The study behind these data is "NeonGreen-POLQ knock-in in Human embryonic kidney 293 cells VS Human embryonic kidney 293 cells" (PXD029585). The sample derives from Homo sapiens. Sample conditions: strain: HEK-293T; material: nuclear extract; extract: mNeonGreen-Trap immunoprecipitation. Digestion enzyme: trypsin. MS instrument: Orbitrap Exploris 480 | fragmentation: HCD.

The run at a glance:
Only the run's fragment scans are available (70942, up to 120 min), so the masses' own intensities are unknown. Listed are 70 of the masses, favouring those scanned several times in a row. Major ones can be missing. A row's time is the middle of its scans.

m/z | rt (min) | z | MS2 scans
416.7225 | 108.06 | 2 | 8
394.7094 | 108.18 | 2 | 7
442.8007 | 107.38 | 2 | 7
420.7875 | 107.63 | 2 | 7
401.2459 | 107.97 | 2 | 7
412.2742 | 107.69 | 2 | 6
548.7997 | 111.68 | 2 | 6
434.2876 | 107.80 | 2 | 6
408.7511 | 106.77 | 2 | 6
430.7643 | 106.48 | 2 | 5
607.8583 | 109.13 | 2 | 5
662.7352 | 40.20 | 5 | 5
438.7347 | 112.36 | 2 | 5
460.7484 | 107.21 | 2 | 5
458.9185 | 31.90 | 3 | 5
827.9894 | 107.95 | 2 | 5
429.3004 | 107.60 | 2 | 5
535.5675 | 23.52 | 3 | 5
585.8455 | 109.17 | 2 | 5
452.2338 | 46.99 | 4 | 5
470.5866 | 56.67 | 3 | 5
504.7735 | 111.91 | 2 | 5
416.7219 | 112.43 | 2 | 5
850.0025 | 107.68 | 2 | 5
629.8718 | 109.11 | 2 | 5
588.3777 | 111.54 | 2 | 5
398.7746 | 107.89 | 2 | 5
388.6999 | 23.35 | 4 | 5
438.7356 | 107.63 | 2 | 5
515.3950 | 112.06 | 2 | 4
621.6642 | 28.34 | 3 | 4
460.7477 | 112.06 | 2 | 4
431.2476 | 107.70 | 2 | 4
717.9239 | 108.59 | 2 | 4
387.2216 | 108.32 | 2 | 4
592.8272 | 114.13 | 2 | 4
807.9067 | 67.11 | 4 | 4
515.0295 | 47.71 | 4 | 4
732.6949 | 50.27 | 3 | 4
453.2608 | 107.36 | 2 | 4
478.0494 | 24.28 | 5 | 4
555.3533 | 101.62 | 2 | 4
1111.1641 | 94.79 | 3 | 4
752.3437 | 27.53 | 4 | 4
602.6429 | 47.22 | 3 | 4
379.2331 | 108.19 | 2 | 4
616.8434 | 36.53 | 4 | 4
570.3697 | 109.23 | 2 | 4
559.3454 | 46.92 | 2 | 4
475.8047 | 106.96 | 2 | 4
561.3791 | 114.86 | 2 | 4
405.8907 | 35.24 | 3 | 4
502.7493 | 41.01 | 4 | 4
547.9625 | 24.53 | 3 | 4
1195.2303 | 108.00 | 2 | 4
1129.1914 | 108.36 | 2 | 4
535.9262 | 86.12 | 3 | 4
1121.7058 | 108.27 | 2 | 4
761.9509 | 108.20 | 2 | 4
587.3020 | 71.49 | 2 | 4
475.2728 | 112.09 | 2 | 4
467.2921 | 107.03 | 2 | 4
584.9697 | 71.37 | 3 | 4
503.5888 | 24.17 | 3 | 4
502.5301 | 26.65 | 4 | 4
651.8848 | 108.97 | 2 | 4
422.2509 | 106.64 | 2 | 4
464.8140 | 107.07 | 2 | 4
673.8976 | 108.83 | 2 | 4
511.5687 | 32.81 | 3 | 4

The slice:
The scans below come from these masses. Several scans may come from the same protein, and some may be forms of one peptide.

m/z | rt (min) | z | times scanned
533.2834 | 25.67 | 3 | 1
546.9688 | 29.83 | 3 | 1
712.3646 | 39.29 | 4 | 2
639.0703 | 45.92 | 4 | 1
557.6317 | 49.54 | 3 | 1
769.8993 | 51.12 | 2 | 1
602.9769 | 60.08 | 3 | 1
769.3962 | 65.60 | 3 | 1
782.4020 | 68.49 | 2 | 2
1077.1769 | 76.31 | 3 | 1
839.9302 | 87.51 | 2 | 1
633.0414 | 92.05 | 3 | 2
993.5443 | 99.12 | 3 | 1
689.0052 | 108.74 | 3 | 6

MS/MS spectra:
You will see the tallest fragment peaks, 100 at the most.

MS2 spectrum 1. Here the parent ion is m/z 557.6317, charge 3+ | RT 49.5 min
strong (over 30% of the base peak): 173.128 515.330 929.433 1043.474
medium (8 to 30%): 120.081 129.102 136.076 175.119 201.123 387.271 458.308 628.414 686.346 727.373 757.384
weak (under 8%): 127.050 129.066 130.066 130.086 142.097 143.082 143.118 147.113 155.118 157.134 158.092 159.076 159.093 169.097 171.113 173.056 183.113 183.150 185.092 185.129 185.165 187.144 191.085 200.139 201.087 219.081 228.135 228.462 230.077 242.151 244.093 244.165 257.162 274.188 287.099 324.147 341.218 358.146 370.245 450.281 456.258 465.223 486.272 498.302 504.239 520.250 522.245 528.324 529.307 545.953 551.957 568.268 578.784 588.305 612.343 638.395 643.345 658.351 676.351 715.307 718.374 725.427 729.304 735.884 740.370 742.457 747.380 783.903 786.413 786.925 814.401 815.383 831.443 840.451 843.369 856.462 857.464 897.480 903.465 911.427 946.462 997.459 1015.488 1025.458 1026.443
Proposed sequence: SLERAEAGDNLGALVR
Reliability: confident, 99%
Protein: Elongation factor Tu, mitochondrial (TUFM, P49411)
Matched peaks:
129.066 → int AG
143.118 → int LG-CO
157.134 → int AL-CO
158.092 → y1-NH3
171.113 → int LG
173.056 → int GD
173.128 → a2
175.119 → y1
183.113 → b2-H2O
185.129 → int AL
200.139 → int NL-CO
201.087 → int AE
201.123 → b2
228.135 → int NL
230.077 → int DN
242.151 → int LGA
244.093 → int AGD
257.162 → y2-NH3
274.188 → y2
287.099 → int GDN
341.218 → int GALV
370.245 → y3-NH3
387.271 → y3
458.308 → y4
465.223 → b9²⁺
486.272 → b4
498.302 → y5-NH3
515.330 → y5
522.245 → b10²⁺
551.957 → prec-NH3³⁺
578.784 → b11²⁺
628.414 → y6
658.351 → a6
686.346 → b6
725.427 → y7-NH3
727.373 → y14-NH3²⁺
735.884 → y14²⁺
742.457 → y7
757.384 → b7
786.413 → a8
814.401 → b8
840.451 → y8-NH3
897.480 → y9-NH3
911.427 → b9-H2O
929.433 → b9
1025.458 → b10-H2O
1026.443 → b10-NH3
1043.474 → b10

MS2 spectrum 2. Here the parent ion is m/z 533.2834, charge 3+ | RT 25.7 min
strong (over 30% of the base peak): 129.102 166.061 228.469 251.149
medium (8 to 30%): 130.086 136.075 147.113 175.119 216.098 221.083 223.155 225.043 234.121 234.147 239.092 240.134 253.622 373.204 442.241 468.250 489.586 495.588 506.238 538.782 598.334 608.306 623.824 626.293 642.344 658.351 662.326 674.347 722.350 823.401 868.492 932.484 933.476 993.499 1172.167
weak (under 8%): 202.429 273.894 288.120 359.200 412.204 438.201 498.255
Proposed sequence: IHTGEKPLNGIGM[Oxidation]SK
Reliability: confident, 99%
Protein: Zinc finger protein 3 (ZNF3, P17036)
Matched peaks:
129.102 → y1-H2O
130.086 → y1-NH3
147.113 → y1
223.155 → a2
234.147 → y2
251.149 → b2
288.120 → int TGE
373.204 → b7-H2O²⁺
438.201 → y4
495.588 → y14³⁺
608.306 → y6
623.824 → y12²⁺
658.351 → y7-CH4SO
674.347 → y13²⁺
722.350 → y7
868.492 → y9-CH4SO
932.484 → y9

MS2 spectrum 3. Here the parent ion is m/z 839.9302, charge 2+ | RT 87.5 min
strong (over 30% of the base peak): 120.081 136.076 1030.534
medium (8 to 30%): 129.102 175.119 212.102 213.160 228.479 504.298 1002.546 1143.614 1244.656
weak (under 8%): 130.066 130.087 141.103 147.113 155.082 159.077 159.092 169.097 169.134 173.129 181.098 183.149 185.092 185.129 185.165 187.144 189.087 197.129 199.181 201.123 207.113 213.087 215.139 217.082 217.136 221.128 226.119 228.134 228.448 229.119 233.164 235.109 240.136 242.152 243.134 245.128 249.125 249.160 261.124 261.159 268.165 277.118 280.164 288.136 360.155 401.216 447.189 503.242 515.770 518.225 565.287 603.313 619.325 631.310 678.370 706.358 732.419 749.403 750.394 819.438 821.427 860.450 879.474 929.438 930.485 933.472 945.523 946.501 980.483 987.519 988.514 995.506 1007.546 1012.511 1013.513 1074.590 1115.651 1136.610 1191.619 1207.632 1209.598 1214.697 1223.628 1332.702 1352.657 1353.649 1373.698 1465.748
Proposed sequence: ASFETLPNISDLCLR
Reliability: confident, 99%
Protein: Mitochondrial fission regulator 1-like (MTFR1L, Q9H019)
Matched peaks:
120.081 → immonium F
159.077 → b2
175.119 → y1
288.136 → b3-H2O
401.216 → y7-H2O²⁺
504.298 → y4
515.770 → y9²⁺
518.225 → b5-H2O
619.325 → y5
631.310 → b6-H2O
706.358 → y6
819.438 → y7
933.472 → y8
1012.511 → y9-H2O
1013.513 → y9-NH3
1030.534 → y9
1143.614 → y10
1244.656 → y11
1373.698 → y12

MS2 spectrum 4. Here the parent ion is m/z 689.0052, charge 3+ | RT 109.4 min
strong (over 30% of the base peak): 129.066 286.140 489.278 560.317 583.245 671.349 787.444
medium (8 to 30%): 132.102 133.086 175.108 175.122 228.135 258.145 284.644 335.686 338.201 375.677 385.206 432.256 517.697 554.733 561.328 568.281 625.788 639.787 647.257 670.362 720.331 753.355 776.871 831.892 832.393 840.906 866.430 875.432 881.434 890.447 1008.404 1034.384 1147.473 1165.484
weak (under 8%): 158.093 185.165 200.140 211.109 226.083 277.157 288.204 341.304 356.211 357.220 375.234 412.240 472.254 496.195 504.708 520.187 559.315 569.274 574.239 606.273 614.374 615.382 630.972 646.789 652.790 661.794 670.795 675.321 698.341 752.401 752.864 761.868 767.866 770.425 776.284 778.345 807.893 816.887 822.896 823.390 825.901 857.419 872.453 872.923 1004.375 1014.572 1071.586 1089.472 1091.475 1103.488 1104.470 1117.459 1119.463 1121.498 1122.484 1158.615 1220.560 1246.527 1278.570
Proposed sequence: not identified

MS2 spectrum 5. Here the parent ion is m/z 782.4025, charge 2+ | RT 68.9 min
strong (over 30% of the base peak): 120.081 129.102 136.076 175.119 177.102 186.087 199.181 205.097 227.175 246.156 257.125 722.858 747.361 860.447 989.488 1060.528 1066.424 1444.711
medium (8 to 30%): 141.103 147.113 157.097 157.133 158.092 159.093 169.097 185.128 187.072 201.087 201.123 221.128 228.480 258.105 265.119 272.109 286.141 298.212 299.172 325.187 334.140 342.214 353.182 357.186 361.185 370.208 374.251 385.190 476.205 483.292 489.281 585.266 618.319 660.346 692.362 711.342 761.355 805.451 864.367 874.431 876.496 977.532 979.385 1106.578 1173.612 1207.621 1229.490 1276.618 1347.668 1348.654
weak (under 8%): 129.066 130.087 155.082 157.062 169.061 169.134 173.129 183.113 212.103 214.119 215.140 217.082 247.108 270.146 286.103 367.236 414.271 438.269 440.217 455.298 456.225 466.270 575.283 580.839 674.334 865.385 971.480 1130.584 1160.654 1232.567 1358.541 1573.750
Proposed sequence: VGEATETALTCLVEK
Reliability: probable, 90%
Protein: Sarcoplasmic/endoplasmic reticulum calcium ATPase 2 (ATP2A2, P16615) (or a close relative)
Matched peaks:
129.102 → a2
130.087 → y1-NH3
147.113 → y1
157.097 → b2
286.141 → b3
440.217 → b5-H2O
692.362 → y6
805.451 → y7
876.496 → y8
977.532 → y9
1106.578 → y10
1207.621 → y11
Probable second peptide in the scan: IIANALSSEPACLAEIEEDKAR (3+, m/z 781.74): y1 175.119, b2 227.175, y2 246.156, b3 298.212, y3 374.251, b5 483.292, y4 489.281, y5 618.319, y6 747.361, y7 860.447, y8 989.488, y9 1060.528, y10 1173.612, y11 1276.618, y13 1444.711, y14 1573.750

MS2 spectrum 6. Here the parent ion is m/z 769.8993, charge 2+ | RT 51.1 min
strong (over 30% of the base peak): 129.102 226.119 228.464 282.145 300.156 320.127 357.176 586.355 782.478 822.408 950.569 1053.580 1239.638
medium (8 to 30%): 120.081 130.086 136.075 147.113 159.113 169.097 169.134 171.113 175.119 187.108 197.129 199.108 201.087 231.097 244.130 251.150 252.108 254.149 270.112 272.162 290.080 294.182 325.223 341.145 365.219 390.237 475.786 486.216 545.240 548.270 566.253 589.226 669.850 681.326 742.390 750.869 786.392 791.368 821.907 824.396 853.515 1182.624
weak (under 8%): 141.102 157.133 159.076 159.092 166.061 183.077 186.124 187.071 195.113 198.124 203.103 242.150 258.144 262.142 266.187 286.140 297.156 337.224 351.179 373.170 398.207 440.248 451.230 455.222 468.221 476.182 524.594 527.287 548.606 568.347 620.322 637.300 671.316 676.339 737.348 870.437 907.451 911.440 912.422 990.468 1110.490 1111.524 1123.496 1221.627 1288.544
Proposed sequence: [Acetyl]-ASVGECPAPVPVKDK
Reliability: confident, 99%
Protein: ATP synthase F(0) complex subunit f, mitochondrial (ATP5MF, P56134)
Matched peaks:
129.102 → y1-H2O
130.086 → y1-NH3
141.102 → int PA-CO
147.113 → y1
159.076 → int GE-CO
159.113 → int SV-CO
169.097 → int PA
169.134 → int PV-CO
183.077 → b2-H2O
187.071 → int GE
187.108 → int SV
197.129 → int PV
201.087 → b2
244.130 → y2-H2O
262.142 → y2
272.162 → a3
282.145 → b3-H2O
286.140 → int VGE
290.080 → int GEC
294.182 → int PVP
300.156 → b3
325.223 → int PVK
357.176 → b4
365.219 → int PAPV
373.170 → int SVGE
390.237 → y3
440.248 → int PVKD
475.786 → y9²⁺
486.216 → b5
527.287 → y10²⁺
568.347 → y5-H2O
586.355 → y5
589.226 → b6
620.322 → y12²⁺
669.850 → y13²⁺
782.478 → y7
853.515 → y8
950.569 → y9
1053.580 → y10
1182.624 → y11
1221.627 → y12-H2O
1239.638 → y12

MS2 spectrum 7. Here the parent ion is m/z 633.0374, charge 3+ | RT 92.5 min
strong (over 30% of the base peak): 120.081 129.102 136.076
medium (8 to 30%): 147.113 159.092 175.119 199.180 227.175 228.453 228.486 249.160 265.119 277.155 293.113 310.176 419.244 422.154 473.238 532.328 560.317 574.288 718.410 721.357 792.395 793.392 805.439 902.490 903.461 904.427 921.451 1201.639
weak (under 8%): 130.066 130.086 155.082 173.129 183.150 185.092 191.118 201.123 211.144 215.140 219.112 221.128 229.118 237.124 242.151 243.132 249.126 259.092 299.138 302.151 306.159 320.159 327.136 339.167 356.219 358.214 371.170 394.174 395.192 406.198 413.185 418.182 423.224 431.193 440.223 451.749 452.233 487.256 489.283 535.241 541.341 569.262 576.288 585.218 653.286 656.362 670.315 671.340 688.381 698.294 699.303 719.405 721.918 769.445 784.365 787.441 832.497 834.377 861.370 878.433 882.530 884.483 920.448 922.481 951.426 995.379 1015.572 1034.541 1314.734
Proposed sequence: LLEVKLGELPSWILMR
Reliability: confident, 99%
Protein: ATP synthase F(0) complex subunit f, mitochondrial (ATP5MF, P56134)
Matched peaks:
159.092 → immonium W
175.119 → y1
199.180 → a2
227.175 → b2
306.159 → y2
356.219 → b3
358.214 → int ILM
371.170 → int PSW
419.244 → y3
451.749 → y7²⁺
532.328 → y4
718.410 → y5
721.918 → y12²⁺
805.439 → y6
882.530 → b8
884.483 → y7-H2O
902.490 → y7
1015.572 → y8
1201.639 → y10
1314.734 → y11
Probable second peptide in the scan: YLYEEYLQAFTYYK (3+, m/z 631.97): y1 147.113, b2 277.155, y2 310.176, y3 473.238, b4 569.262, y4 574.288, y5 721.357, y6 792.395, b6 861.370, y7 920.448

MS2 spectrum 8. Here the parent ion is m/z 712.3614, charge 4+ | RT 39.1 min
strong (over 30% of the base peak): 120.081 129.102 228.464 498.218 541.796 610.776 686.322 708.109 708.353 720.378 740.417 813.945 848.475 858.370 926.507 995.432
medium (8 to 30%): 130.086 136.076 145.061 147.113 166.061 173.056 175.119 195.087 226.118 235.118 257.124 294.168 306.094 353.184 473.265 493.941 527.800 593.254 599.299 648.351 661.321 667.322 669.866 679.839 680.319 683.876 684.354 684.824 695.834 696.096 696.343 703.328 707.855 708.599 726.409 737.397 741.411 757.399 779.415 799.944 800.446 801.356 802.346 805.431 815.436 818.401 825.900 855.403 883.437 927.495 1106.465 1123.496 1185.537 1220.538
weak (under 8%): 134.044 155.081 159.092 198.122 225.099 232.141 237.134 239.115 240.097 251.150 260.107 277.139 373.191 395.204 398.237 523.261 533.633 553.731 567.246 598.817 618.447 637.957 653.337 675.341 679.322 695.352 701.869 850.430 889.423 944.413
Proposed sequence: HRSPLEKPHNGLLFPQHGDYQYGR
Reliability: confident, 99%
Protein: Solute carrier family 35 member E1 (SLC35E1, Q96K37)
Matched peaks:
120.081 → immonium F
136.076 → immonium Y
145.061 → int GD-CO
173.056 → int GD
175.119 → y1
195.087 → int HG
198.122 → int PQ-CO
226.118 → int PQ
232.141 → y2
235.118 → int PH
277.139 → b2-NH3
294.168 → b2
395.204 → y3
398.237 → int NGLL
473.265 → b8²⁺
493.941 → b13³⁺
498.218 → y8²⁺
523.261 → y4
541.796 → b9²⁺
553.731 → y9-NH3²⁺
598.817 → b10²⁺
610.776 → y10²⁺
683.876 → b12²⁺
686.322 → y5
707.855 → prec-H2O⁴⁺
708.109 → prec-NH3⁴⁺
720.378 → b6
740.417 → b13²⁺
801.356 → y6
805.431 → b14-NH3²⁺
813.945 → b14²⁺
825.900 → y14²⁺
848.475 → b7
858.370 → y7
926.507 → b16²⁺
995.432 → y8
1106.465 → y9-NH3
1123.496 → y9
1220.538 → y10

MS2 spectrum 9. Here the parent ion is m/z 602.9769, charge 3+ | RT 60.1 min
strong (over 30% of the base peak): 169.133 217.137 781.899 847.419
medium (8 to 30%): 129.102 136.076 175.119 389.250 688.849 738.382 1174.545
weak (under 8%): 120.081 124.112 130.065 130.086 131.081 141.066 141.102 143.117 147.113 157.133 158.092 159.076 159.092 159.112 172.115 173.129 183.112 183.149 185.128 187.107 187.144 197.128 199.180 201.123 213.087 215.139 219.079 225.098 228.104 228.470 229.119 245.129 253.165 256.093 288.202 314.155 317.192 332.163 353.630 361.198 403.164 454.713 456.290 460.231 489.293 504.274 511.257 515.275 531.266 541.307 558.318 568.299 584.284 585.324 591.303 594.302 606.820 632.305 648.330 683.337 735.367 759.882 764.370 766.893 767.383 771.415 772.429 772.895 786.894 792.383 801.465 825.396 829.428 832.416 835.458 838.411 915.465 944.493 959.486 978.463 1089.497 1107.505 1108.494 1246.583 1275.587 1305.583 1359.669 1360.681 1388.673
Proposed sequence: IMSVIREWGSGSDTLR
Reliability: confident, 99%
Protein: Sarcoplasmic/endoplasmic reticulum calcium ATPase 2 (ATP2A2, P16615)
Matched peaks:
158.092 → y1-NH3
159.092 → immonium W
159.112 → int SV-CO
175.119 → y1
187.107 → int SV
187.144 → int TL-CO
197.128 → int TL-H2O
215.139 → int TL
217.137 → a2
219.079 → int MS
245.129 → b2
288.202 → y2
314.155 → b3-H2O
332.163 → b3
389.250 → y3
456.290 → int SVIR
504.274 → y4
591.303 → y5
632.305 → y11²⁺
648.330 → y6
688.849 → y12²⁺
735.367 → y7
738.382 → y13²⁺
772.895 → y14-H2O²⁺
781.899 → y14²⁺
792.383 → y8
838.411 → y15-H2O²⁺
847.419 → y15²⁺
978.463 → y9
1089.497 → y10-H2O
1107.505 → y10
1246.583 → y11-NH3
1359.669 → y12-NH3

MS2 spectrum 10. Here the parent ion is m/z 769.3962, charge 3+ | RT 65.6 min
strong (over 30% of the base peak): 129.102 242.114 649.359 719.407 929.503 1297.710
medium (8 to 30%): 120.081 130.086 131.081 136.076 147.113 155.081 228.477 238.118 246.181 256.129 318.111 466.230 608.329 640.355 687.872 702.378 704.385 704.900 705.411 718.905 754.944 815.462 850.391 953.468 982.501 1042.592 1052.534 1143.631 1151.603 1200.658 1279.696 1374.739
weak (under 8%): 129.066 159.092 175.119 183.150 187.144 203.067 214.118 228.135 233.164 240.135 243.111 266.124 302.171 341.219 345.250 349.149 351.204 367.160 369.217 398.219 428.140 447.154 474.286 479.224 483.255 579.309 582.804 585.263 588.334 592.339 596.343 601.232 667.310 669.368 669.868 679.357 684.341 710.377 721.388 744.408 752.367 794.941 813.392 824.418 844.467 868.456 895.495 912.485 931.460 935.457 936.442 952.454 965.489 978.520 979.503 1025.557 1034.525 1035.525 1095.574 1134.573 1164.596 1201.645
Proposed sequence: [Acetyl]-SGMEATVTIPIWQNKPHGAAR
Reliability: probable, 90%
Protein: Mitochondrial fission regulator 1-like (MTFR1L, Q9H019)
Matched peaks:
159.092 → immonium W
175.119 → y1
318.111 → b3
447.154 → b4
582.804 → y10²⁺
601.232 → b6-H2O
608.329 → y6
679.357 → y12-NH3²⁺
687.872 → y12²⁺
744.408 → y13²⁺
794.941 → y14²⁺
844.467 → y15²⁺
978.520 → y9
1164.596 → y10
1374.739 → y12
Probable second peptide in the scan: SDAGNLNFEFQVAK (2+, m/z 770.38): y1 147.113, b2 203.067, y6 721.388, y7 868.456, y8 982.501, y9 1095.574

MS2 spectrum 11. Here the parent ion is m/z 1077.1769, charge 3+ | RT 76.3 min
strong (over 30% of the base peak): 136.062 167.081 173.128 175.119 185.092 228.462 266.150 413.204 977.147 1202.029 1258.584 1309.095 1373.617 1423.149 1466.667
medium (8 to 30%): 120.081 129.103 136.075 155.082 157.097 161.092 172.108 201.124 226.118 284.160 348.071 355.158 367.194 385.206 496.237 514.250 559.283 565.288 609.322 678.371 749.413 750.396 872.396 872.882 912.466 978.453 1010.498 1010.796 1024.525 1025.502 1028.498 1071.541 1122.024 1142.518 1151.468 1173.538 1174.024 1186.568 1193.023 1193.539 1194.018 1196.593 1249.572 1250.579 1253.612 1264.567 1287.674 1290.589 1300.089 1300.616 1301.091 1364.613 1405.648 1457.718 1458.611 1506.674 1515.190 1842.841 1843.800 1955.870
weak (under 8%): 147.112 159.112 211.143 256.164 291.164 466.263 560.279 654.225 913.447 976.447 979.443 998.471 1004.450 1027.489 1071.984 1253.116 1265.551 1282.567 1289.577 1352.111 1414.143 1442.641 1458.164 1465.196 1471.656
Proposed sequence: SLPSVETLGCTSVICSDKTGT[Dehydrated]LTTNQM[Oxidation]SVCR
Reliability: unlikely, 10%
Other candidates: SLPSVETLGCTSVICSDKTGTLT[Dehydrated]TNQM[Oxidation]SVCR (unlikely, 10%); SLPSVETLGCTSVICSDKTGTLTT[Dehydrated]NQM[Oxidation]SVCR (unlikely, 10%); SLPSVETLGCTSVICSDKTGTLTTNQM[Oxidation]S[Dehydrated]VCR (unlikely, 10%)
Protein: Sarcoplasmic/endoplasmic reticulum calcium ATPase 2 (ATP2A2, P16615) (or a close relative), if the peptide is right
Matched peaks, taking the likeliest candidate:
157.097 → int PS-CO
167.081 → int PS-H2O
173.128 → a2
175.119 → y1
185.092 → int PS
201.124 → b2
211.143 → int LP
266.150 → int PSV-H2O
284.160 → int PSV
367.194 → b4-H2O
385.206 → b4
413.204 → int PSVE
466.263 → b5-H2O
514.250 → int PSVET
978.453 → y18²⁺
1122.024 → y21²⁺
1173.538 → y22²⁺
1193.023 → y23-H2O²⁺
1193.539 → y23-NH3²⁺
1202.029 → y23²⁺
1249.572 → y24-H2O²⁺
1258.584 → y24²⁺
1290.589 → y12-H2O
1300.089 → y25-H2O²⁺
1300.616 → y25-NH3²⁺
1309.095 → y25²⁺
1364.613 → y26-H2O²⁺
1373.617 → y26²⁺
1414.143 → y27-H2O²⁺
1423.149 → y27²⁺
1458.164 → y28-NH3²⁺
1466.667 → y28²⁺
1506.674 → y29-NH3²⁺
1515.190 → y29²⁺
1842.841 → y17
1955.870 → y18

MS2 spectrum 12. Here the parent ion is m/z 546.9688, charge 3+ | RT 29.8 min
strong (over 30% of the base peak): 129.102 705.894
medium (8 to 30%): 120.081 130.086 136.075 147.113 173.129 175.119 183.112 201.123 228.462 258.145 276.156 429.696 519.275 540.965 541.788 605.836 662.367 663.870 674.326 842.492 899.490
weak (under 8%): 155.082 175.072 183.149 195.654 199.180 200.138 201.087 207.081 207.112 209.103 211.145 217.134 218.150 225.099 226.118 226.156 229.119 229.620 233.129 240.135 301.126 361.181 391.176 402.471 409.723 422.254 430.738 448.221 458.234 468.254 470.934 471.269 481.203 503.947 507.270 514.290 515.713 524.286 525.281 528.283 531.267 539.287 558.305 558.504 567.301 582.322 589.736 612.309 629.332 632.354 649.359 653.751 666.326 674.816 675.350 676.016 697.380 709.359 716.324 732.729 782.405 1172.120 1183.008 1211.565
Proposed sequence: EVSLKRPLGNSPGER
Reliability: confident, 99%
Protein: Zinc finger protein 3 (ZNF3, P17036)
Matched peaks:
175.119 → y1
201.123 → a2
229.119 → b2
229.620 → y4²⁺
361.181 → y3
458.234 → y4
470.934 → y13³⁺
471.269 → y13³⁺ iso1
540.965 → prec-H2O³⁺
541.788 → y10²⁺
582.322 → b11-H2O²⁺
605.836 → y11²⁺
662.367 → y12²⁺
697.380 → y13-NH3²⁺
705.894 → y13²⁺
716.324 → y7

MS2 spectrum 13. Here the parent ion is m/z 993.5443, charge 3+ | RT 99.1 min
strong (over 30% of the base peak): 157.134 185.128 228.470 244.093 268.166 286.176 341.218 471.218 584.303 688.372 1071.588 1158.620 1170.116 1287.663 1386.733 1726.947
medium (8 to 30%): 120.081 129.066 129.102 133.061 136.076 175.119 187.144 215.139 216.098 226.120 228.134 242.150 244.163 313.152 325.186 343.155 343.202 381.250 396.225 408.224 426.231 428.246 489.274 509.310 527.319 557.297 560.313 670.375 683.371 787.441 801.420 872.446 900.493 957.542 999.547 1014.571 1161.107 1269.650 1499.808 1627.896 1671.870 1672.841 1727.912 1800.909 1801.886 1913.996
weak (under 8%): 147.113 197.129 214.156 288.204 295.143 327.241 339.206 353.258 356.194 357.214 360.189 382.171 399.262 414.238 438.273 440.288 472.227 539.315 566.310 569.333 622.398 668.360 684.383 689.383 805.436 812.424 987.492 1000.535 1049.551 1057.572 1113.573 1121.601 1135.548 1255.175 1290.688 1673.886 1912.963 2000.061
Proposed sequence: AITIAGIPQSIIE[Dehydrated]CVKQICVVM[Oxidation]LESPPK
Reliability: unlikely, 30%
Other candidates: AITIAGIP[Oxidation]QSIIE[Dehydrated]CVKQICVVMLESPPK (unlikely, 25%); AITIAGIPQS[Dehydrated]IIECVKQICVVM[Oxidation]LESPPK (unlikely, 15%)
Protein: a variant or close relative of Poly(rC)-binding protein 2 (PCBP2, Q15366), if the peptide is right
Matched peaks, taking the likeliest candidate:
129.102 → y1-H2O
147.113 → y1
157.134 → a2
185.128 → b2
242.150 → int IAG
244.163 → y2
268.166 → b3-H2O
286.176 → b3
295.143 → int PQS-H2O
313.152 → int PQS
339.206 → int IPQ
341.218 → y3
343.202 → int TIAG
381.250 → b4-H2O
396.225 → int GIPQ
399.262 → b4
428.246 → y4
509.310 → b6-H2O
527.319 → b6
557.297 → y5
622.398 → b7-H2O
670.375 → y6
1057.572 → y19²⁺
1121.601 → y20²⁺
1161.107 → y21-H2O²⁺
1170.116 → y21²⁺
1255.175 → y23²⁺
1290.688 → y24²⁺
1671.870 → y15-H2O
1672.841 → y15-NH3
1800.909 → y16
1913.996 → y17

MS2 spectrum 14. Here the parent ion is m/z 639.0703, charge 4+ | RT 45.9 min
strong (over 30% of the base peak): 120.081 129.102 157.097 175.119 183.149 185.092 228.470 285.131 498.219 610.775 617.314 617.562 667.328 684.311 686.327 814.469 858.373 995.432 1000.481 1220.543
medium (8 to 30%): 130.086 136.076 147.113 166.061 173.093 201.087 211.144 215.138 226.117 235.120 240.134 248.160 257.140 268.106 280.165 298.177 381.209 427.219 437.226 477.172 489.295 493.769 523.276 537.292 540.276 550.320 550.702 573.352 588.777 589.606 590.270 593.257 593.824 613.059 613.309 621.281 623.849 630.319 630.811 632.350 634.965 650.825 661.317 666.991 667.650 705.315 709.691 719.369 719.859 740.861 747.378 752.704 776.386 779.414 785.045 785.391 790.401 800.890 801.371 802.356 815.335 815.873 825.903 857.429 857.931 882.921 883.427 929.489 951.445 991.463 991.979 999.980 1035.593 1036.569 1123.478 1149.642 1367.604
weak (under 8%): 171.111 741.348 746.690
Relative to scan 8, this peptide measures about 293.16 Da lighter. Shared peaks include that scan's y5, y7, y8, y8²⁺, y9, y10, y10²⁺ and y14²⁺. Moved by the same mass, divided by the ion's charge: scan 8's b6 to 427.219 (b4 here), b12²⁺ to 537.292 (b10²⁺ here).
Proposed sequence: SPLEKPHNGLLFPQHGDYQYGR
Reliability: confident, 99%
Protein: Solute carrier family 35 member E1 (SLC35E1, Q96K37)
Matched peaks:
120.081 → immonium F
136.076 → immonium Y
157.097 → a2
171.111 → int GL
175.119 → y1
183.149 → int PL-CO
185.092 → b2
211.144 → int PL
226.117 → int PQ
235.120 → int PH
280.165 → b3-H2O
298.177 → b3
427.219 → b4
498.219 → y8²⁺
537.292 → b10²⁺
610.775 → y10²⁺
617.314 → y21⁴⁺
617.562 → y21⁴⁺ iso1
632.350 → int PHNGLL
666.991 → y17³⁺
667.328 → y17³⁺ iso1
684.311 → y11²⁺
686.327 → y5
709.691 → y18³⁺
740.861 → y12²⁺
752.704 → y19³⁺
790.401 → y20³⁺
825.903 → y14²⁺
858.373 → y7
882.921 → y15²⁺
883.427 → y15²⁺ iso1
951.445 → y16²⁺
991.463 → y17-NH3²⁺
995.432 → y8
999.980 → y17²⁺
1000.481 → y17²⁺ iso1
1123.478 → y9
1220.543 → y10
1367.604 → y11

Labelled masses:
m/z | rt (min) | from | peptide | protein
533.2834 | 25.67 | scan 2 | IHTGEKPLNGIGM[Oxidation]SK | ZNF3
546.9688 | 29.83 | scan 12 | EVSLKRPLGNSPGER | ZNF3
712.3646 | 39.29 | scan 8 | HRSPLEKPHNGLLFPQHGDYQYGR | SLC35E1
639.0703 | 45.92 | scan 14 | SPLEKPHNGLLFPQHGDYQYGR | SLC35E1
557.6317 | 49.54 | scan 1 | SLERAEAGDNLGALVR | TUFM
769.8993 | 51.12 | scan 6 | [Acetyl]-ASVGECPAPVPVKDK | ATP5MF
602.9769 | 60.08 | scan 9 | IMSVIREWGSGSDTLR | ATP2A2
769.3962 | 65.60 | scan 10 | [Acetyl]-SGMEATVTIPIWQNKPHGAAR | MTFR1L
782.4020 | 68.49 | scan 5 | VGEATETALTCLVEK | ATP2A2 (or a close relative)
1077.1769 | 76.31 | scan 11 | SLPSVETLGCTSVICSDKTGT[Dehydrated]LTTNQM[Oxidation]SVCR (only a guess) | ATP2A2 (or a close relative), if the peptide is right
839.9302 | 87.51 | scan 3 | ASFETLPNISDLCLR | MTFR1L
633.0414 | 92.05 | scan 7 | LLEVKLGELPSWILMR | ATP5MF
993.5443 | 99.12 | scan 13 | AITIAGIPQSIIE[Dehydrated]CVKQICVVM[Oxidation]LESPPK (only a guess) | a variant or close relative of PCBP2, if the peptide is right
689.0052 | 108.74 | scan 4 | not assigned | -

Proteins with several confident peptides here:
- Scans 2 and 12: 2 peptides of Zinc finger protein 3 (ZNF3, P17036). These scans cover residues 133-147 and 417-431 of its 446 residues.
- Scans 3 and 10: 2 peptides of Mitochondrial fission regulator 1-like (MTFR1L, Q9H019). These scans cover residues 2-22 and 40-54 of its 292 residues.
- Scans 5 and 9: 2 peptides of Sarcoplasmic/endoplasmic reticulum calcium ATPase 2 (ATP2A2, P16615). These scans cover residues 437-451 and 544-559 of its 1042 residues. 1 of the peptides could also come from a close relative. Scan 11 may belong here too.
- Scans 6 and 7: 2 peptides of ATP synthase F(0) complex subunit f, mitochondrial (ATP5MF, P56134). These scans cover residues 2-16 and 18-33 of its 94 residues.
- Scans 8 and 14: 2 peptides of Solute carrier family 35 member E1 (SLC35E1, Q96K37). These scans cover residues 361-384 of its 410 residues.